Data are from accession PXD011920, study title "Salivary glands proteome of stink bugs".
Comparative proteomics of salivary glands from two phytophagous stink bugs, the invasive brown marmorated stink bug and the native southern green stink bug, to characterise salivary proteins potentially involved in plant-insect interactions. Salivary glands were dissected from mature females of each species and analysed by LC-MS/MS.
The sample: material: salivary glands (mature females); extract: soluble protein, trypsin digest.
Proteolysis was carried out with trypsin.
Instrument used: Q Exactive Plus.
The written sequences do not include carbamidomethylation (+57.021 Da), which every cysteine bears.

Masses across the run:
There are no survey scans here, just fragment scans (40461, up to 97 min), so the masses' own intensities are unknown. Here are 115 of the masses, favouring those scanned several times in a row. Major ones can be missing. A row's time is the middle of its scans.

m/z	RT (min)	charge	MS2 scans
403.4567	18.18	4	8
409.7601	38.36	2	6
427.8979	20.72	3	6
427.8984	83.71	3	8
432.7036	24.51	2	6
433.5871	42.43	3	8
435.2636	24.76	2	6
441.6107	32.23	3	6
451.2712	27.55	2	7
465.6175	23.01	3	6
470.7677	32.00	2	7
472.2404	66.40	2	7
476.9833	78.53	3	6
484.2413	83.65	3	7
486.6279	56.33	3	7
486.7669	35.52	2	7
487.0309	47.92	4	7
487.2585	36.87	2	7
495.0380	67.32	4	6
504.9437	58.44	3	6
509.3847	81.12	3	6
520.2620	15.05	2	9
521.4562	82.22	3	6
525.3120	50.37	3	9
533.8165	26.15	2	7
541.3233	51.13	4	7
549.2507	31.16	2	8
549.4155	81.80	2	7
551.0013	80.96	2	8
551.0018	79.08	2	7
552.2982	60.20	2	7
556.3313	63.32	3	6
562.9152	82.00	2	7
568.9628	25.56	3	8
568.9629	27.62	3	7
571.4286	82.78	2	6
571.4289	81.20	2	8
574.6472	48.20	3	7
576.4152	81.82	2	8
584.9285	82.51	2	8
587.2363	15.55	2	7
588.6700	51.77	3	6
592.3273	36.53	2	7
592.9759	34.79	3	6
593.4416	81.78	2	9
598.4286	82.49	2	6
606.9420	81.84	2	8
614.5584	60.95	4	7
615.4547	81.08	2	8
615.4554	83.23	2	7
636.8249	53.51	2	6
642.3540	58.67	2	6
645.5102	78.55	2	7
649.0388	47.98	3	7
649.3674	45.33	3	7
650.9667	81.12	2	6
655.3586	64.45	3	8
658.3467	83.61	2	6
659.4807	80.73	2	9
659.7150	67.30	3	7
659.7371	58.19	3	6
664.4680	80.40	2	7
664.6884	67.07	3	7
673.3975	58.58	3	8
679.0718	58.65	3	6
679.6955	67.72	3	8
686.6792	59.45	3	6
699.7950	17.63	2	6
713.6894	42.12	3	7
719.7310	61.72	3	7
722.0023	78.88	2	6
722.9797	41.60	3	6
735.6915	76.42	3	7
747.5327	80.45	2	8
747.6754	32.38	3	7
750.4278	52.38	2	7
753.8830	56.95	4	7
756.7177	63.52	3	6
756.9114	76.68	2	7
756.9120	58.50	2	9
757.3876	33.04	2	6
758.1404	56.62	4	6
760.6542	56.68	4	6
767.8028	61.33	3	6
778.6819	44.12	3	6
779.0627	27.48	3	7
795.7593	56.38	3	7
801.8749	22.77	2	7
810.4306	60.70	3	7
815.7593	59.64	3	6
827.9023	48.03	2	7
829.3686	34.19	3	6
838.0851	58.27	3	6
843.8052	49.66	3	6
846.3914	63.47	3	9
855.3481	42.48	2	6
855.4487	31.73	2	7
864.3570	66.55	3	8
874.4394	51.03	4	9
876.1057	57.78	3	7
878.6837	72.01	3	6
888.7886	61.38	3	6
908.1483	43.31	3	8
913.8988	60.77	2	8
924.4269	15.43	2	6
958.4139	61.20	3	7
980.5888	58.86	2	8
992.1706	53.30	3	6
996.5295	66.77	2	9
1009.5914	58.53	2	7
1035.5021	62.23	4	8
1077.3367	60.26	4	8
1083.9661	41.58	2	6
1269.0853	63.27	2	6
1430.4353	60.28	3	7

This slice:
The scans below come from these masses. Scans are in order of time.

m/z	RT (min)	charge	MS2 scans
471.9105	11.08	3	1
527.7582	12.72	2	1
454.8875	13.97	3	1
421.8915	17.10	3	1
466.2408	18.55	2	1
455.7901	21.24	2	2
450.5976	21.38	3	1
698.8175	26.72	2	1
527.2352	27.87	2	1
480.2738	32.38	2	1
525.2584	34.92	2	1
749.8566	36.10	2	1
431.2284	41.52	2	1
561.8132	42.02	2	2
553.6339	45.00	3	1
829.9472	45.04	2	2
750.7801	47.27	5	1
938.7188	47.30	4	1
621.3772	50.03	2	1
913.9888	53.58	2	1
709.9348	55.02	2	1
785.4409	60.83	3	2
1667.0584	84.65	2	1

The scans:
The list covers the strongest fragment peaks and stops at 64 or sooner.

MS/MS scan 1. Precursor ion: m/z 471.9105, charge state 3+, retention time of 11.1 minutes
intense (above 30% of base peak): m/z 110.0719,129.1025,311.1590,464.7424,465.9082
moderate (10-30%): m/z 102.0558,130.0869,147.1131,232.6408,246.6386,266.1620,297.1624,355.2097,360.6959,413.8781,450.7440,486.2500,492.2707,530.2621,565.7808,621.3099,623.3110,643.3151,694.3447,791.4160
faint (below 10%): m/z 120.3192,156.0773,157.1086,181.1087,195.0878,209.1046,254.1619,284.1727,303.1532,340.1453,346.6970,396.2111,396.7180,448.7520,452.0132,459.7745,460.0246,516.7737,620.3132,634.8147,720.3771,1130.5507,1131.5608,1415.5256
Proposed sequence: RPTHEVAHMAHK
Estimated probability: 99%
Matched peaks: y1 (147.1131), y2 (284.1727), y4 (486.2500), y5 (623.3110), y6 (694.3447), b2 (254.1619), b3 (355.2097), b4 (492.2707), b4++ (246.6386), b5 (621.3099), b5++ (311.1590), b6 (720.3771), b6++ (360.6959), b7 (791.4160), b7++ (396.2111), b8++ (464.7424), b9++ (530.2621), b10 (1130.5507), b10++ (565.7808), y1-H2O (129.1025), y1-NH3 (130.0869), y2-H2O (266.1620), y11-H2O++ (620.3132), p-H2O+++ (465.9082), int(AH-CO) (181.1087), int(AH) (209.1046), int(AHM) (340.1453), imm. E (102.0558), imm. H (110.0719), b10 isotope (1131.5608)

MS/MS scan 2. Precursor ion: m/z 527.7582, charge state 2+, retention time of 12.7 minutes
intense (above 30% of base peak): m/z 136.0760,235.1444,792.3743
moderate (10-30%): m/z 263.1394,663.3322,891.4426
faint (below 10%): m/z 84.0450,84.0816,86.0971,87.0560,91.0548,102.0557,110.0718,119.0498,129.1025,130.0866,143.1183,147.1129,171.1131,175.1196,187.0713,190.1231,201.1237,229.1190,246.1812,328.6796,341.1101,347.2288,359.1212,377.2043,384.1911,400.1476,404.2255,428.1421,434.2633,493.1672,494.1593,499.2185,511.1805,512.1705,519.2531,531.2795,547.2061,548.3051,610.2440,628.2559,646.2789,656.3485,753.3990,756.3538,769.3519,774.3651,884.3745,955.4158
Proposed sequence: YVEDNSTVK
Estimated probability: 99%
Matched peaks: y1 (147.1129), y2 (246.1812), y3 (347.2288), y4 (434.2633), y5 (548.3051), y6 (663.3322), y7 (792.3743), y8 (891.4426), b2 (263.1394), y1-H2O (129.1025), y1-NH3 (130.0866), y5-NH3 (531.2795), y7-H2O (774.3651), a2 (235.1444), int(TV) (201.1237), int(VE) (229.1190), int(EDN-H2O) (341.1101), int(EDN) (359.1212), imm. E-H2O (84.0450), imm. K-NH3 (84.0816), imm. N (87.0560), imm. E (102.0557), imm. Y (136.0760)

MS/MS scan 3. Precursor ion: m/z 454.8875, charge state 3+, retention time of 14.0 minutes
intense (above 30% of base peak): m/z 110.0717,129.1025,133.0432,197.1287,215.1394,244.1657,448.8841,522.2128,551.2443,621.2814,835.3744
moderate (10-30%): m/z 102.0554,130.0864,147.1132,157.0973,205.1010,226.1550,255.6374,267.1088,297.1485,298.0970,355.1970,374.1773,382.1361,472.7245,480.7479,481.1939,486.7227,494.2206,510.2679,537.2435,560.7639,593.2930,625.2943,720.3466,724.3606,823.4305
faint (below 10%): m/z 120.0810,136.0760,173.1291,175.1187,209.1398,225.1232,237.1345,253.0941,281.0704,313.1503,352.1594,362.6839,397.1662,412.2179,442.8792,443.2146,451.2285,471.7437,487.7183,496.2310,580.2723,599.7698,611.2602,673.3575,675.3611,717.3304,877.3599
Proposed sequence: ELCHVVDHEPK
Estimated probability: 99%
Matched peaks: y1 (147.1132), y2 (244.1657), y4 (510.2679), y4++ (255.6374), y5 (625.2943), y5++ (313.1503), y6 (724.3606), y6++ (362.6839), y7 (823.4305), y7++ (412.2179), y8++ (480.7479), y9++ (560.7639), y9+++ (374.1773), y1-H2O (129.1025), y1-NH3 (130.0864), y2-H2O (226.1550), y3-H2O (355.1970), y8-H2O++ (471.7437), b2-H2O (225.1232), b4-H2O (522.2128), b5-H2O (621.2814), b6-H2O (720.3466), b7-H2O (835.3744), b8-H2O++ (486.7227), b9-H2O++ (551.2443), b10-H2O++ (599.7698), a1 (102.0554), a2 (215.1394), p-H2O+++ (448.8841), int(HV-CO) (209.1398), int(HV) (237.1345), int(DH) (253.0941), int(HE) (267.1088), int(CH) (298.0970), int(VDH) (352.1594), int(DHE) (382.1361), int(CHV) (397.1662), int(HVVD) (451.2285), int(CHVV) (496.2310), imm. H (110.0717), imm. C(cam) (133.0432)

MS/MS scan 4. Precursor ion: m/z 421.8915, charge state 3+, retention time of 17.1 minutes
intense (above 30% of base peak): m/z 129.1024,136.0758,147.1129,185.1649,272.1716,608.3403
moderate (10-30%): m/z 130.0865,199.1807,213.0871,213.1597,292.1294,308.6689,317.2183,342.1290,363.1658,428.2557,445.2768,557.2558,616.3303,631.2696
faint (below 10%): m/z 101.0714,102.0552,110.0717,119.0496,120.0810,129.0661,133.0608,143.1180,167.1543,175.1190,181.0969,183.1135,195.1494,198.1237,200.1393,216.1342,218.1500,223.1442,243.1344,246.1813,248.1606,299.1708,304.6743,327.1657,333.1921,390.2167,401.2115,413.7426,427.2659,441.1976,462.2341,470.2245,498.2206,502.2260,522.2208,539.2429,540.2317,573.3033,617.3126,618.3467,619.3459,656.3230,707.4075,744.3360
Proposed sequence: SKPDEVYQAVK
Estimated probability: 99%
Matched peaks: y1 (147.1129), y2 (246.1813), y3 (317.2183), y4 (445.2768), y4++ (223.1442), y5 (608.3403), y5++ (304.6743), y6 (707.4075), b2 (216.1342), b5 (557.2558), b6 (656.3230), y1-H2O (129.1024), y1-NH3 (130.0865), y4-H2O (427.2659), b2-H2O (198.1237), b5-H2O (539.2429), b5-NH3 (540.2317), int(QAV) (299.1708), int(PDE) (342.1290), int(YQA) (363.1658), int(PDEV) (441.1976), int(VYQA) (462.2341), int(KPDE) (470.2245), imm. Q (101.0714), imm. E (102.0552), imm. Y (136.0758)

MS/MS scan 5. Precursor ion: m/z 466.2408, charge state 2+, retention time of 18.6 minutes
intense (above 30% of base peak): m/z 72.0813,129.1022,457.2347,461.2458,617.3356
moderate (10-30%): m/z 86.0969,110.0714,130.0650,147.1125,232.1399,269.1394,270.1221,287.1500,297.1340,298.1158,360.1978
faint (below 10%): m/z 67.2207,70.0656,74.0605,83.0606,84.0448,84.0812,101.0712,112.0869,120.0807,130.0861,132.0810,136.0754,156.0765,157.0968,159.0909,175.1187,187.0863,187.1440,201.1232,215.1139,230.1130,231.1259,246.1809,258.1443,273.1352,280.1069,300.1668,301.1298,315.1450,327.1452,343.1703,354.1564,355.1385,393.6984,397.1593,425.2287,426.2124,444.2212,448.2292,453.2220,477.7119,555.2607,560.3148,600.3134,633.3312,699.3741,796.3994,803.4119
Proposed sequence: QWGVTQGR
Estimated probability: 99%
Matched peaks: y1 (175.1187), y2 (232.1399), y3 (360.1978), y4 (461.2458), y4++ (231.1259), y5 (560.3148), y6 (617.3356), y7 (803.4119), b2 (315.1450), y2-NH3 (215.1139), y3-NH3 (343.1703), y4-NH3 (444.2212), y6-NH3 (600.3134), y6-H2O++ (300.1668), y7-NH3++ (393.6984), b2-H2O (297.1340), b2-NH3 (298.1158), b3-H2O (354.1564), b3-NH3 (355.1385), b4-H2O (453.2220), b5-NH3 (555.2607), a1 (101.0712), a2 (287.1500), p-H2O++ (457.2347), int(GV-CO) (129.1022), int(GV) (157.0968), int(VT) (201.1232), int(TQ) (230.1130), int(GVT) (258.1443), imm. V (72.0813), imm. T (74.0605), imm. Q-NH3 (84.0448), imm. R-NH3 (112.0869), imm. W (159.0909)

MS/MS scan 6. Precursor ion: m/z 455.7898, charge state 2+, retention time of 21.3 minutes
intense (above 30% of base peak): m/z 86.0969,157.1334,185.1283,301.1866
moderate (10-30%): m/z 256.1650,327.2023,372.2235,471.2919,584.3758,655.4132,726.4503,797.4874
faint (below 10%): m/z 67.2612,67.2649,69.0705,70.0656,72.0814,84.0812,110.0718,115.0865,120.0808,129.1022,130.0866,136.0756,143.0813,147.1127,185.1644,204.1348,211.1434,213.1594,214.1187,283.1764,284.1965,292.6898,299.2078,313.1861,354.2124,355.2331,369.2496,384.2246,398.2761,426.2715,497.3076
Proposed sequence: IAAAIVAPGK
Estimated probability: 99%
Matched peaks: y1 (147.1127), y2 (204.1348), y3 (301.1866), y4 (372.2235), y5 (471.2919), y6 (584.3758), y6++ (292.6898), y7 (655.4132), y8 (726.4503), y9 (797.4874), b2 (185.1283), b3 (256.1650), b4 (327.2023), y1-H2O (129.1022), y1-NH3 (130.0866), y3-H2O (283.1764), y4-H2O (354.2124), a2 (157.1334), a4 (299.2078), int(AA-CO) (115.0865), int(AA) (143.0813), int(IV-CO) (185.1644), int(IV) (213.1594), int(AAA) (214.1187), int(AIV) (284.1965), int(AAIV) (355.2331), imm. P (70.0656), imm. V (72.0814), imm. K-NH3 (84.0812), imm. L/I (86.0969)

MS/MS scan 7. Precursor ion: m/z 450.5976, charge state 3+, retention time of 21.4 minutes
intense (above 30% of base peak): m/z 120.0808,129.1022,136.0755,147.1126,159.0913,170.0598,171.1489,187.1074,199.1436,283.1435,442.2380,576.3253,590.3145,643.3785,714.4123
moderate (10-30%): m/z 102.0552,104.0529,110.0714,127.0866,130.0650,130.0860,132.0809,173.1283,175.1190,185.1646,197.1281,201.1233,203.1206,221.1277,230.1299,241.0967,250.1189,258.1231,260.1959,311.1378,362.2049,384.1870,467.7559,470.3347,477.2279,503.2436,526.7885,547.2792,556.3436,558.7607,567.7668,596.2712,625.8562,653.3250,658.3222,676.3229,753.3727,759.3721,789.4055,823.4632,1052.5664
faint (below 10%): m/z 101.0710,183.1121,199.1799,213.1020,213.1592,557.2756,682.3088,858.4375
Proposed sequence: VVVTQSHEPLLK
Estimated probability: 99%
Matched peaks: y1 (147.1126), y2 (260.1959), y4 (470.3347), y7 (823.4632), y9 (1052.5664), y9++ (526.7885), y10++ (576.3253), y11++ (625.8562), b2 (199.1436), y1-H2O (129.1022), y1-NH3 (130.0860), y8-NH3++ (467.7559), a2 (171.1489), imm. Q (101.0710), imm. E (102.0552), imm. H (110.0714)

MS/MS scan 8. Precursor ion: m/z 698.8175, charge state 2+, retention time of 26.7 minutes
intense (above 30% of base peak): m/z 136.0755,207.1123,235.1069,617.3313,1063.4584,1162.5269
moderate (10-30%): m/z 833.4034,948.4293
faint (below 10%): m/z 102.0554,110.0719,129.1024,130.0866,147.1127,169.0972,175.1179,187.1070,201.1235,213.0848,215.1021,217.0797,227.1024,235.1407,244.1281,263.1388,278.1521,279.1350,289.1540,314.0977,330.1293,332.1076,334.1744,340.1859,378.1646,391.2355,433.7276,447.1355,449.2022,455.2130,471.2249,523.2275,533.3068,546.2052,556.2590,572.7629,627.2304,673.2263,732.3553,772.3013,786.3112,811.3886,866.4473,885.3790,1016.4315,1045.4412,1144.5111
Proposed sequence: AYVDDTDPEIMK
Estimated probability: 99%
Matched peaks: y1 (147.1127), y2 (278.1521), y3 (391.2355), y5 (617.3313), y6 (732.3553), y7 (833.4034), y8 (948.4293), y9 (1063.4584), y10 (1162.5269), b2 (235.1069), b3 (334.1744), b4 (449.2022), y1-H2O (129.1024), y1-NH3 (130.0866), y9-H2O (1045.4412), y9-H2O++ (523.2275), y10-H2O (1144.5111), y10-H2O++ (572.7629), a2 (207.1123), int(VD-CO) (187.1070), int(DP) (213.0848), int(VD) (215.1021), int(DT) (217.0797), int(PE) (227.1024), int(YV) (263.1388), int(DDT-H2O) (314.0977), int(VDD) (330.1293), int(DDT) (332.1076), int(PEI) (340.1859), int(YVD) (378.1646), int(DDTD) (447.1355), int(DPEI) (455.2130), int(PEIM) (471.2249), imm. E (102.0554), imm. Y (136.0755)

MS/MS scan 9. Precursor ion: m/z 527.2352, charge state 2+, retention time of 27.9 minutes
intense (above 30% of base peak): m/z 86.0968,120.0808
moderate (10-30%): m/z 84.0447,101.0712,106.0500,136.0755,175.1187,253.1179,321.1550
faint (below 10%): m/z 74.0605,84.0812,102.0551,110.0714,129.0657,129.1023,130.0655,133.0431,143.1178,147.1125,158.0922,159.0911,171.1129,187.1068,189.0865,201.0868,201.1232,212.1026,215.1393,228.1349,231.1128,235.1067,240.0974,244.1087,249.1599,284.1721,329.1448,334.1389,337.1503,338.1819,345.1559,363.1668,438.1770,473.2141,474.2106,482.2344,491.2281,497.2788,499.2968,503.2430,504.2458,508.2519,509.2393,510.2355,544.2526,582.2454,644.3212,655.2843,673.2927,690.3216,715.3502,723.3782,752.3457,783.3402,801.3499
Proposed sequence: WGTQAEQFS
Estimated probability: 95%
Matched peaks: y1 (106.0500), y2 (253.1179), b2 (244.1087), b3 (345.1559), b4 (473.2141), b5 (544.2526), b6 (673.2927), b7 (801.3499), y2-H2O (235.1067), y3-H2O (363.1668), b6-H2O (655.2843), b7-H2O (783.3402), int(QAE) (329.1448), imm. T (74.0605), imm. E-H2O (84.0447), imm. Q (101.0712), imm. E (102.0551), imm. F (120.0808), imm. W (159.0911)

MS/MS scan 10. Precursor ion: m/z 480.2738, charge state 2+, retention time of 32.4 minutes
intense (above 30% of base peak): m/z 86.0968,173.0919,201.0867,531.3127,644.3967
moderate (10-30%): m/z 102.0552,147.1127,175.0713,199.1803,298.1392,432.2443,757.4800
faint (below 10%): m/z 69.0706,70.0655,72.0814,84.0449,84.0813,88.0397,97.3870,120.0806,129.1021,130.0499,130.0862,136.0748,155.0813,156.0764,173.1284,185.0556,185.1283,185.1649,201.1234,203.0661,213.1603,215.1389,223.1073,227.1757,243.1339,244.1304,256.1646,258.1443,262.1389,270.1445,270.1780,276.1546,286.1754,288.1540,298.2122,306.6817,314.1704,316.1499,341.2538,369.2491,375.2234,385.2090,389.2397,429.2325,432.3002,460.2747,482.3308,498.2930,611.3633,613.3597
Proposed sequence: DSILVGLDK
Estimated probability: 99%
Matched peaks: y1 (147.1127), y2 (262.1389), y3 (375.2234), y4 (432.2443), y5 (531.3127), y6 (644.3967), y7 (757.4800), b2 (203.0661), b3 (316.1499), b4 (429.2325), y1-H2O (129.1021), y1-NH3 (130.0862), y2-H2O (244.1304), b2-H2O (185.0556), b3-H2O (298.1392), a1 (88.0397), a2 (175.0713), a3 (288.1540), int(SI-CO) (173.1284), int(LV-CO) (185.1649), int(IL-CO) (199.1803), int(SI) (201.1234), int(LV) (213.1603), int(IL) (227.1757), int(VGLD) (385.2090), imm. V (72.0814), imm. K-NH3 (84.0813), imm. L/I (86.0968)

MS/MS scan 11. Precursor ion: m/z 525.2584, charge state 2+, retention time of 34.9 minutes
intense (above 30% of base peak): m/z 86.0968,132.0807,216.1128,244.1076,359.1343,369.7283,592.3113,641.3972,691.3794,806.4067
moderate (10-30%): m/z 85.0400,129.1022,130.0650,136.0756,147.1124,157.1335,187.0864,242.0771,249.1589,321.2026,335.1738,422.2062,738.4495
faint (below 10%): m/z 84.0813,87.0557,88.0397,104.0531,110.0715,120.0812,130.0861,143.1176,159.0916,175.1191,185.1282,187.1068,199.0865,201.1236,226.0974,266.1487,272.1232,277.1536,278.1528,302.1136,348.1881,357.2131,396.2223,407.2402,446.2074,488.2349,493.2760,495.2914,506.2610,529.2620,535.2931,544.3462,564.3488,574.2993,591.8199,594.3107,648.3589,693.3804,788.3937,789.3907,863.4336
Proposed sequence: GWDVGLSGMK
Estimated probability: 99%
Matched peaks: y1 (147.1124), y2 (278.1528), y3 (335.1738), y4 (422.2062), y5 (535.2931), y6 (592.3113), y7 (691.3794), y8 (806.4067), b2 (244.1076), b3 (359.1343), y1-H2O (129.1022), y1-NH3 (130.0861), y6-H2O (574.2993), y8-H2O (788.3937), y9-NH3++ (488.2349), b2-H2O (226.0974), a2 (216.1128), int(LS) (201.1236), int(DVG) (272.1232), int(WD) (302.1136), int(VGLS) (357.2131), imm. K-NH3 (84.0813), imm. L/I (86.0968), imm. D (88.0397), imm. M (104.0531), imm. W (159.0916)

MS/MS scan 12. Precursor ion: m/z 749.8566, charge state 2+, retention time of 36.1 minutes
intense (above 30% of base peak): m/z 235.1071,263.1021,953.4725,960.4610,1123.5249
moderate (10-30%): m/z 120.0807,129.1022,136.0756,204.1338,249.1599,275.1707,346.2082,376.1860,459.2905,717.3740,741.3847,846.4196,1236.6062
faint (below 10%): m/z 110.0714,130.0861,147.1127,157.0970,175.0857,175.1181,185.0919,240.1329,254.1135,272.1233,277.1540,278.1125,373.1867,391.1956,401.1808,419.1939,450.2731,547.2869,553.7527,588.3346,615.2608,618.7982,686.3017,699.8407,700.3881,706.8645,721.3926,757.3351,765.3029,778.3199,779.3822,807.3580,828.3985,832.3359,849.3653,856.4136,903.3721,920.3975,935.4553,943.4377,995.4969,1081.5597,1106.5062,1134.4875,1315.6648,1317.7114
Proposed sequence: DFIYNEEELAAGK
Estimated probability: 99%
Matched peaks: y1 (147.1127), y2 (204.1338), y3 (275.1707), y4 (346.2082), y5 (459.2905), y6 (588.3346), y7 (717.3740), y8 (846.4196), y9 (960.4610), y10 (1123.5249), y11 (1236.6062), b2 (263.1021), b3 (376.1860), y1-H2O (129.1022), y1-NH3 (130.0861), y9-NH3 (943.4377), y10-NH3 (1106.5062), y10-NH3++ (553.7527), b6-NH3 (765.3029), a2 (235.1071), int(IY-CO) (249.1599), int(IY) (277.1540), int(YN) (278.1125), int(IYN) (391.1956), imm. F (120.0807), imm. Y (136.0756)

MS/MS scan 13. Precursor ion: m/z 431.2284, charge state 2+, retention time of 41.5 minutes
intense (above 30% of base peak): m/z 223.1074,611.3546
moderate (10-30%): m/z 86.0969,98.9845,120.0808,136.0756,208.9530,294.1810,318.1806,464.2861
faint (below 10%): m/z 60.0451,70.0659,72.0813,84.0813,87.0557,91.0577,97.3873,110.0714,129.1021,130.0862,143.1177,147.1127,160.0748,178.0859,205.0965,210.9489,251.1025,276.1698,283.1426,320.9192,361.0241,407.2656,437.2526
Proposed sequence: SYFGLFK
Estimated probability: 99%
Matched peaks: y1 (147.1127), y2 (294.1810), y3 (407.2656), y4 (464.2861), y5 (611.3546), b2 (251.1025), y1-H2O (129.1021), y1-NH3 (130.0862), y2-H2O (276.1698), a1 (60.0451), a2 (223.1074), int(FG) (205.0965), int(FGL) (318.1806), imm. K-NH3 (84.0813), imm. L/I (86.0969), imm. F (120.0808), imm. Y (136.0756)

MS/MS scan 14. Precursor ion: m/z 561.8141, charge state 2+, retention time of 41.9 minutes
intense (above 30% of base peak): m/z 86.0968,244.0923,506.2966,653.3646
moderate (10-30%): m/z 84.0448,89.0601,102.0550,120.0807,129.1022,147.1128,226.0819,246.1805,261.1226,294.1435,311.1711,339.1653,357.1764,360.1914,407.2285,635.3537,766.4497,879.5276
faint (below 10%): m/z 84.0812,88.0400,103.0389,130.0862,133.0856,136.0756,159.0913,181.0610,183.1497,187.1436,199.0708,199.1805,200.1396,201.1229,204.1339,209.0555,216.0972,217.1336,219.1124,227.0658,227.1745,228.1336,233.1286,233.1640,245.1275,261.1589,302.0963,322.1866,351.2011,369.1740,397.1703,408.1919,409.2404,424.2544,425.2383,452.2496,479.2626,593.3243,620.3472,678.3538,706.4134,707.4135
Proposed sequence: ENLIFPYVK
Estimated probability: 99%
Matched peaks: y1 (147.1128), y2 (246.1805), y3 (409.2404), y4 (506.2966), y5 (653.3646), y6 (766.4497), y7 (879.5276), b2 (244.0923), b3 (357.1764), y1-H2O (129.1022), y1-NH3 (130.0862), b2-H2O (226.0819), b2-NH3 (227.0658), b3-H2O (339.1653), b4-H2O (452.2496), a1 (102.0550), a2 (216.0972), int(LI-CO) (199.1805), int(NL-CO) (200.1396), int(FP-CO) (217.1336), int(LI) (227.1745), int(NL) (228.1336), int(PY-CO) (233.1286), int(IF-CO) (233.1640), int(FP) (245.1275), int(PY) (261.1226), int(IF) (261.1589), int(PYV) (360.1914), int(FPY) (408.1919), imm. E-H2O (84.0448), imm. K-NH3 (84.0812), imm. L/I (86.0968), imm. F (120.0807), imm. Y (136.0756)

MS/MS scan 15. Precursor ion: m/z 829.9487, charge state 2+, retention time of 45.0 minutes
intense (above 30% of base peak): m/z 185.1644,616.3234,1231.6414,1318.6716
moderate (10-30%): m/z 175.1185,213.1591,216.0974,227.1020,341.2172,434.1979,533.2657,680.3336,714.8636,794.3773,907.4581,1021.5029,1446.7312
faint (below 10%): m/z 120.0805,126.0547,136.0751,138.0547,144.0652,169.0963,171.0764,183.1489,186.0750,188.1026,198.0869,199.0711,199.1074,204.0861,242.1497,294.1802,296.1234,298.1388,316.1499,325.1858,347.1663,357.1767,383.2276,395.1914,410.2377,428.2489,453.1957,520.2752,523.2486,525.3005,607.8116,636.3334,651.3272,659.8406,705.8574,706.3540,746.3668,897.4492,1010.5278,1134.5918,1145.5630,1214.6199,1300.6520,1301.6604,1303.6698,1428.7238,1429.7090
Proposed sequence: VIQSPLNLNFVSGDR
Estimated probability: 99%
Matched peaks: y1 (175.1185), y3 (347.1663), y4 (434.1979), y5 (533.2657), y6 (680.3336), y7 (794.3773), y8 (907.4581), y9 (1021.5029), y10 (1134.5918), y11 (1231.6414), y11++ (616.3234), y12 (1318.6716), y12++ (659.8406), y13 (1446.7312), b2 (213.1591), b3 (341.2172), b4 (428.2489), b5 (525.3005), y11-NH3 (1214.6199), y11-NH3++ (607.8116), y12-H2O (1300.6520), y12-NH3++ (651.3272), y13-H2O (1428.7238), y13-NH3 (1429.7090), y13-H2O++ (714.8636), b4-H2O (410.2377), a2 (185.1644), int(QS-CO) (188.1026), int(QS-H2O) (198.0869), int(QS) (216.0974), int(IQ) (242.1497), int(PLN) (325.1858), imm. F (120.0805), y12-H2O isotope (1301.6604)

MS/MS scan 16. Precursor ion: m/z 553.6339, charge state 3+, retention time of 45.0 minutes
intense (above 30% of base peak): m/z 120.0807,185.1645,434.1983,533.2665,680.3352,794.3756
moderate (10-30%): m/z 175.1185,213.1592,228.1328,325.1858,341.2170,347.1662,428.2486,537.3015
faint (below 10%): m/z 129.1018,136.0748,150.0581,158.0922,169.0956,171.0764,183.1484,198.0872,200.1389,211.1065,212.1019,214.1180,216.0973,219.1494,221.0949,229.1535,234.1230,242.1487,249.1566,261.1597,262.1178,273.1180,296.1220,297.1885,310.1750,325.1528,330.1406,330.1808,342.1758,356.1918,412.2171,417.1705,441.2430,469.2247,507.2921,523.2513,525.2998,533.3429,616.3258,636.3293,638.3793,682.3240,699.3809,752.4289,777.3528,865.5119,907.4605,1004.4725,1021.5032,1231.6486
The same neutral mass as scan 15, in a different charge state and at about the same time. Shared peaks include that scan's y4, y5, y6, y7, y8, y9, y11 and y11++.
Proposed sequence: VIQSPLNLNFVSGDR
Estimated probability: 99%
Matched peaks: y1 (175.1185), y3 (347.1662), y4 (434.1983), y5 (533.2665), y6 (680.3352), y7 (794.3756), y8 (907.4605), y9 (1021.5032), y11 (1231.6486), y11++ (616.3258), b2 (213.1592), b3 (341.2170), b4 (428.2486), b5 (525.2998), b6 (638.3793), b7 (752.4289), b8 (865.5119), y1-NH3 (158.0922), y2-NH3 (273.1180), y3-NH3 (330.1406), y4-NH3 (417.1705), y7-NH3 (777.3528), y9-NH3 (1004.4725), b5-H2O (507.2921), a2 (185.1645), int(QS-H2O) (198.0872), int(LN-CO) (200.1389), int(QS) (216.0973), int(LN) (228.1328), int(NF-CO) (234.1230), int(IQ) (242.1487), int(NF) (262.1178), int(PLN) (325.1858), int(NLN) (342.1758), int(SPLN) (412.2171), int(PLNLNF) (699.3809), imm. F (120.0807)

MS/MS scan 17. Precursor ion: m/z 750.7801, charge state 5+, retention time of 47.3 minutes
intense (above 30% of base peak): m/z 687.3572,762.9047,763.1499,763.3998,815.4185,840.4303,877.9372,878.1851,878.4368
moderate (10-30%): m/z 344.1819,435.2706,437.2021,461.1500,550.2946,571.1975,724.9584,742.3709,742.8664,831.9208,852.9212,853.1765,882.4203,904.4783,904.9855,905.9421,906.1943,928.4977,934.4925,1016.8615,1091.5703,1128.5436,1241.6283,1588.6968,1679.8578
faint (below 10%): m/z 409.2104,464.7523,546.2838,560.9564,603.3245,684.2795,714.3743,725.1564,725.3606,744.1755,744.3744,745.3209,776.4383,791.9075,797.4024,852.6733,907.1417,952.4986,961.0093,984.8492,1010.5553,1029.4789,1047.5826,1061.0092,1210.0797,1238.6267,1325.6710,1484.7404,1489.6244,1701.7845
Proposed sequence: LQTDEDPPHAYSQTFVLKPVGTSFYIQHDIFR
Estimated probability: 90%
Matched peaks: y3 (435.2706), y4 (550.2946), y5 (687.3572), y5++ (344.1819), y6 (815.4185), y7 (928.4977), y7++ (464.7523), y8 (1091.5703), y8++ (546.2838), y9 (1238.6267), y10 (1325.6710), y12++ (742.3709), y13++ (791.9075), y14 (1679.8578), y14++ (840.4303), y15++ (904.4783), y15+++ (603.3245), y16++ (961.0093), y17++ (1010.5553), y26+++ (1016.8615), y6-H2O (797.4024), y14-NH3++ (831.9208), y16-NH3++ (952.4986), b6-H2O (684.2795), int(TDED) (461.1500), y12++ isotope (742.8664), y15++ isotope (904.9855)

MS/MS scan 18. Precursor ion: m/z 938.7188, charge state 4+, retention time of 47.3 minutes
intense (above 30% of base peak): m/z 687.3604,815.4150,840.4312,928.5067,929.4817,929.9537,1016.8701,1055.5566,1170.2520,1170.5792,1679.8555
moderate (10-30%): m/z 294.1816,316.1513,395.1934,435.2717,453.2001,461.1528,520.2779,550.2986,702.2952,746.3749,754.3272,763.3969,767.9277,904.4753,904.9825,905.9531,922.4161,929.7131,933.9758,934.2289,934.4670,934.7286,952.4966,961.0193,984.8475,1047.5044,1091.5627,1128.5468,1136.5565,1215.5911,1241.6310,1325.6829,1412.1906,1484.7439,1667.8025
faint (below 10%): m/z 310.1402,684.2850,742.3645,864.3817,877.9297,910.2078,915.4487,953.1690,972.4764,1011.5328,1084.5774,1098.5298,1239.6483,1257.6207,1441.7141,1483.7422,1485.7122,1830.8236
Proposed sequence: LQTDEDPPHAYSQ[Deamidated]TFVLKPVGTSFYIQHDIFR via the M+1 peak
Estimated probability: 75%
Next best: LQTDEDPPHAYSQTFVLKPVGTSFYIQHDIFR via the M+2 peak - 15%
The extra dalton could be deamidation or an isotope peak.
Matched peaks for the first candidate: y3 (435.2717), y4 (550.2986), y5 (687.3604), y6 (815.4150), y7 (928.5067), y8 (1091.5627), y10 (1325.6829), y12 (1483.7422), y12++ (742.3645), y14 (1679.8555), y14++ (840.4312), y15++ (904.4753), y16++ (961.0193), y24+++ (952.4966), y25+++ (984.8475), y28+++ (1098.5298), y30+++ (1170.5792), b6 (702.2952), b16 (1830.8236), b25++ (1412.1906), b6-H2O (684.2850), p-H2O++++ (933.9758), int(DPP) (310.1402), int(TDED) (461.1528), y15++ isotope (904.9825), p-H2O++++ isotope (934.2289), y12 isotope (1484.7439)

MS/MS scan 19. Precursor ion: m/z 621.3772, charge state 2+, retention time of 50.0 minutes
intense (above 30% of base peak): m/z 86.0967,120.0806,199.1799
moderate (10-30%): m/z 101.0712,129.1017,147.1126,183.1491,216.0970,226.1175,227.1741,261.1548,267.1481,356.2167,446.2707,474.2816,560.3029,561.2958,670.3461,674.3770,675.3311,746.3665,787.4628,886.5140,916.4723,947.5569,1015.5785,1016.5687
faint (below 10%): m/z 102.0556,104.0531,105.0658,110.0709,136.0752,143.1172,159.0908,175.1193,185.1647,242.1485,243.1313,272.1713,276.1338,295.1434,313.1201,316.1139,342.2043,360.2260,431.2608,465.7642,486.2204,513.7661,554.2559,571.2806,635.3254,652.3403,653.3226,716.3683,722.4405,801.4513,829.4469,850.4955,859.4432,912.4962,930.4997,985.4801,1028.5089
Proposed sequence: LIEVLLDGLTR
Estimated probability: 95%
Matched peaks: y1 (175.1193), y4 (446.2707), y5 (561.2958), y6 (674.3770), y7 (787.4628), y9 (1015.5785), b2 (227.1741), b3 (356.2167), a2 (199.1799), imm. L/I (86.0967), imm. E (102.0556)

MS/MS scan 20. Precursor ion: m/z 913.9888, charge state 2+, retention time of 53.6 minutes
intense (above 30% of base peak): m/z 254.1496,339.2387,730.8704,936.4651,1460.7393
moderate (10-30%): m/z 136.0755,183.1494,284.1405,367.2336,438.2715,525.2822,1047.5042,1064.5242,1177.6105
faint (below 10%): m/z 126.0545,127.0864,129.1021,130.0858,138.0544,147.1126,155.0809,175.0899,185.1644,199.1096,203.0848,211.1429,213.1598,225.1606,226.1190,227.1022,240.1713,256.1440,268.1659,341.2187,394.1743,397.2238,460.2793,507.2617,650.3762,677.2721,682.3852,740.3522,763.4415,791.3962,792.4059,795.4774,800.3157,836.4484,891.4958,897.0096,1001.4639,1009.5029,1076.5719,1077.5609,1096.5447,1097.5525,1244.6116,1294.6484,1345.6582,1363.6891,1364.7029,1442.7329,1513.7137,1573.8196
Proposed sequence: VGPLPWLQPYTDEAIK
Estimated probability: 99%
Matched peaks: y1 (147.1126), y4 (460.2793), y8 (936.4651), y9 (1064.5242), y10 (1177.6105), y11 (1363.6891), y12 (1460.7393), y12++ (730.8704), y13 (1573.8196), b3 (254.1496), b4 (367.2336), b7 (763.4415), y1-NH3 (130.0858), y9-NH3 (1047.5042), y12-H2O (1442.7329), a2 (129.1021), a4 (339.2387), int(GP-CO) (127.0864), int(GP) (155.0809), int(PL-CO) (183.1494), int(PL) (211.1429), int(QP) (226.1190), int(PW-CO) (256.1440), int(GPL) (268.1659), int(PW) (284.1405), int(LPW) (397.2238), int(PWLQ) (525.2822), int(PYTDEA) (677.2721), imm. Y (136.0755), y11 isotope (1364.7029)

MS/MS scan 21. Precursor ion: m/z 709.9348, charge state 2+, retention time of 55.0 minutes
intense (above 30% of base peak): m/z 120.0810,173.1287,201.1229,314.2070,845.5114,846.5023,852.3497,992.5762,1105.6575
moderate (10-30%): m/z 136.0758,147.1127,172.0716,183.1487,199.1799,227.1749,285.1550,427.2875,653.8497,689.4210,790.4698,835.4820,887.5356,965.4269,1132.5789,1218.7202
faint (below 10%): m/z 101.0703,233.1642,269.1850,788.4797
Proposed sequence: no confident match

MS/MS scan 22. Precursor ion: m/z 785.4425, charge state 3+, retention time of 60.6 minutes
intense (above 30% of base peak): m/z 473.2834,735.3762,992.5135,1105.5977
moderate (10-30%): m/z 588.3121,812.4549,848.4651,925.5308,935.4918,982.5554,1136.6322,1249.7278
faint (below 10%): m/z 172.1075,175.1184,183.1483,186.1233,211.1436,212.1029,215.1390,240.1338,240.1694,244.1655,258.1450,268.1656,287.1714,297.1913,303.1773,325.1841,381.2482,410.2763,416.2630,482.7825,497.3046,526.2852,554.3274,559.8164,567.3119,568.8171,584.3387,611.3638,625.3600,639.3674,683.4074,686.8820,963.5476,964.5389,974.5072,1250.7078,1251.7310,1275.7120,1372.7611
Proposed sequence: TGKPLSVELGPGILGSIFDGIQR
Estimated probability: 99%
Matched peaks: y1 (175.1184), y2 (303.1773), y3 (416.2630), y4 (473.2834), y5 (588.3121), y6 (735.3762), y7 (848.4651), y8 (935.4918), y9 (992.5135), y10 (1105.5977), y12 (1275.7120), y13 (1372.7611), y13++ (686.8820), b3 (287.1714), b5 (497.3046), b6 (584.3387), b7 (683.4074), b8 (812.4549), b9 (925.5308), b10 (982.5554), b12 (1136.6322), b12++ (568.8171), b13 (1249.7278), b13++ (625.3600), y9-H2O (974.5072), b6-NH3 (567.3119), b10-H2O (964.5389), b10-H2O++ (482.7825), b12-H2O++ (559.8164), int(PL-CO) (183.1483), int(GK) (186.1233), int(PL) (211.1436), int(GPG) (212.1029), int(LGS-H2O) (240.1338), int(LGS) (258.1450), int(LGP) (268.1656), int(LGPG) (325.1841), int(PGIL) (381.2482), int(PLSVE) (526.2852), int(PLSVEL) (639.3674)

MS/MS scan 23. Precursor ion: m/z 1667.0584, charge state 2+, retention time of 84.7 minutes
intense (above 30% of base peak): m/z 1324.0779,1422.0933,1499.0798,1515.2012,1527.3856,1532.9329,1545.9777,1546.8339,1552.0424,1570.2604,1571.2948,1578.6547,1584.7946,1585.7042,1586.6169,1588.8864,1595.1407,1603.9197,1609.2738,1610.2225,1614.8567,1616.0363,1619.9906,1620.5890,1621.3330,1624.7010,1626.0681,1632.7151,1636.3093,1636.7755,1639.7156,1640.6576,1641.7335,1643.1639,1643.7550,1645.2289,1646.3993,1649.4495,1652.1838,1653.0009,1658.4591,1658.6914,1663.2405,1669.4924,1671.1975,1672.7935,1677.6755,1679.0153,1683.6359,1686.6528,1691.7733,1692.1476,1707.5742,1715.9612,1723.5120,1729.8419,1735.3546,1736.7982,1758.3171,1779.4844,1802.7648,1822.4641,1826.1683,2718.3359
Proposed sequence: no reliable match

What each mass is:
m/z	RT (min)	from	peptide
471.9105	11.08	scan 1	RPTHEVAHMAHK
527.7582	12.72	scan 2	YVEDNSTVK
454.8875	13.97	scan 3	ELCHVVDHEPK
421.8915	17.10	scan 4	SKPDEVYQAVK
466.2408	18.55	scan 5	QWGVTQGR
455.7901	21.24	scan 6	IAAAIVAPGK
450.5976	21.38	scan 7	VVVTQSHEPLLK
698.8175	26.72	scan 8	AYVDDTDPEIMK
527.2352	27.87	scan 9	WGTQAEQFS
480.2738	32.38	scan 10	DSILVGLDK
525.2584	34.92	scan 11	GWDVGLSGMK
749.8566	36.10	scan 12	DFIYNEEELAAGK
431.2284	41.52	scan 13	SYFGLFK
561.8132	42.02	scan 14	ENLIFPYVK
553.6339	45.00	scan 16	VIQSPLNLNFVSGDR
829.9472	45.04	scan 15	VIQSPLNLNFVSGDR
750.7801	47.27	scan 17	LQTDEDPPHAYSQTFVLKPVGTSFYIQHDIFR
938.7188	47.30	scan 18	LQTDEDPPHAYSQ[Deamidated]TFVLKPVGTSFYIQHDIFR via the M+1 peak (uncertain)
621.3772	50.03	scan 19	LIEVLLDGLTR
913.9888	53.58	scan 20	VGPLPWLQPYTDEAIK
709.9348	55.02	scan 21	unknown
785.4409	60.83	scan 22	TGKPLSVELGPGILGSIFDGIQR
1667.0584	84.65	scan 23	unknown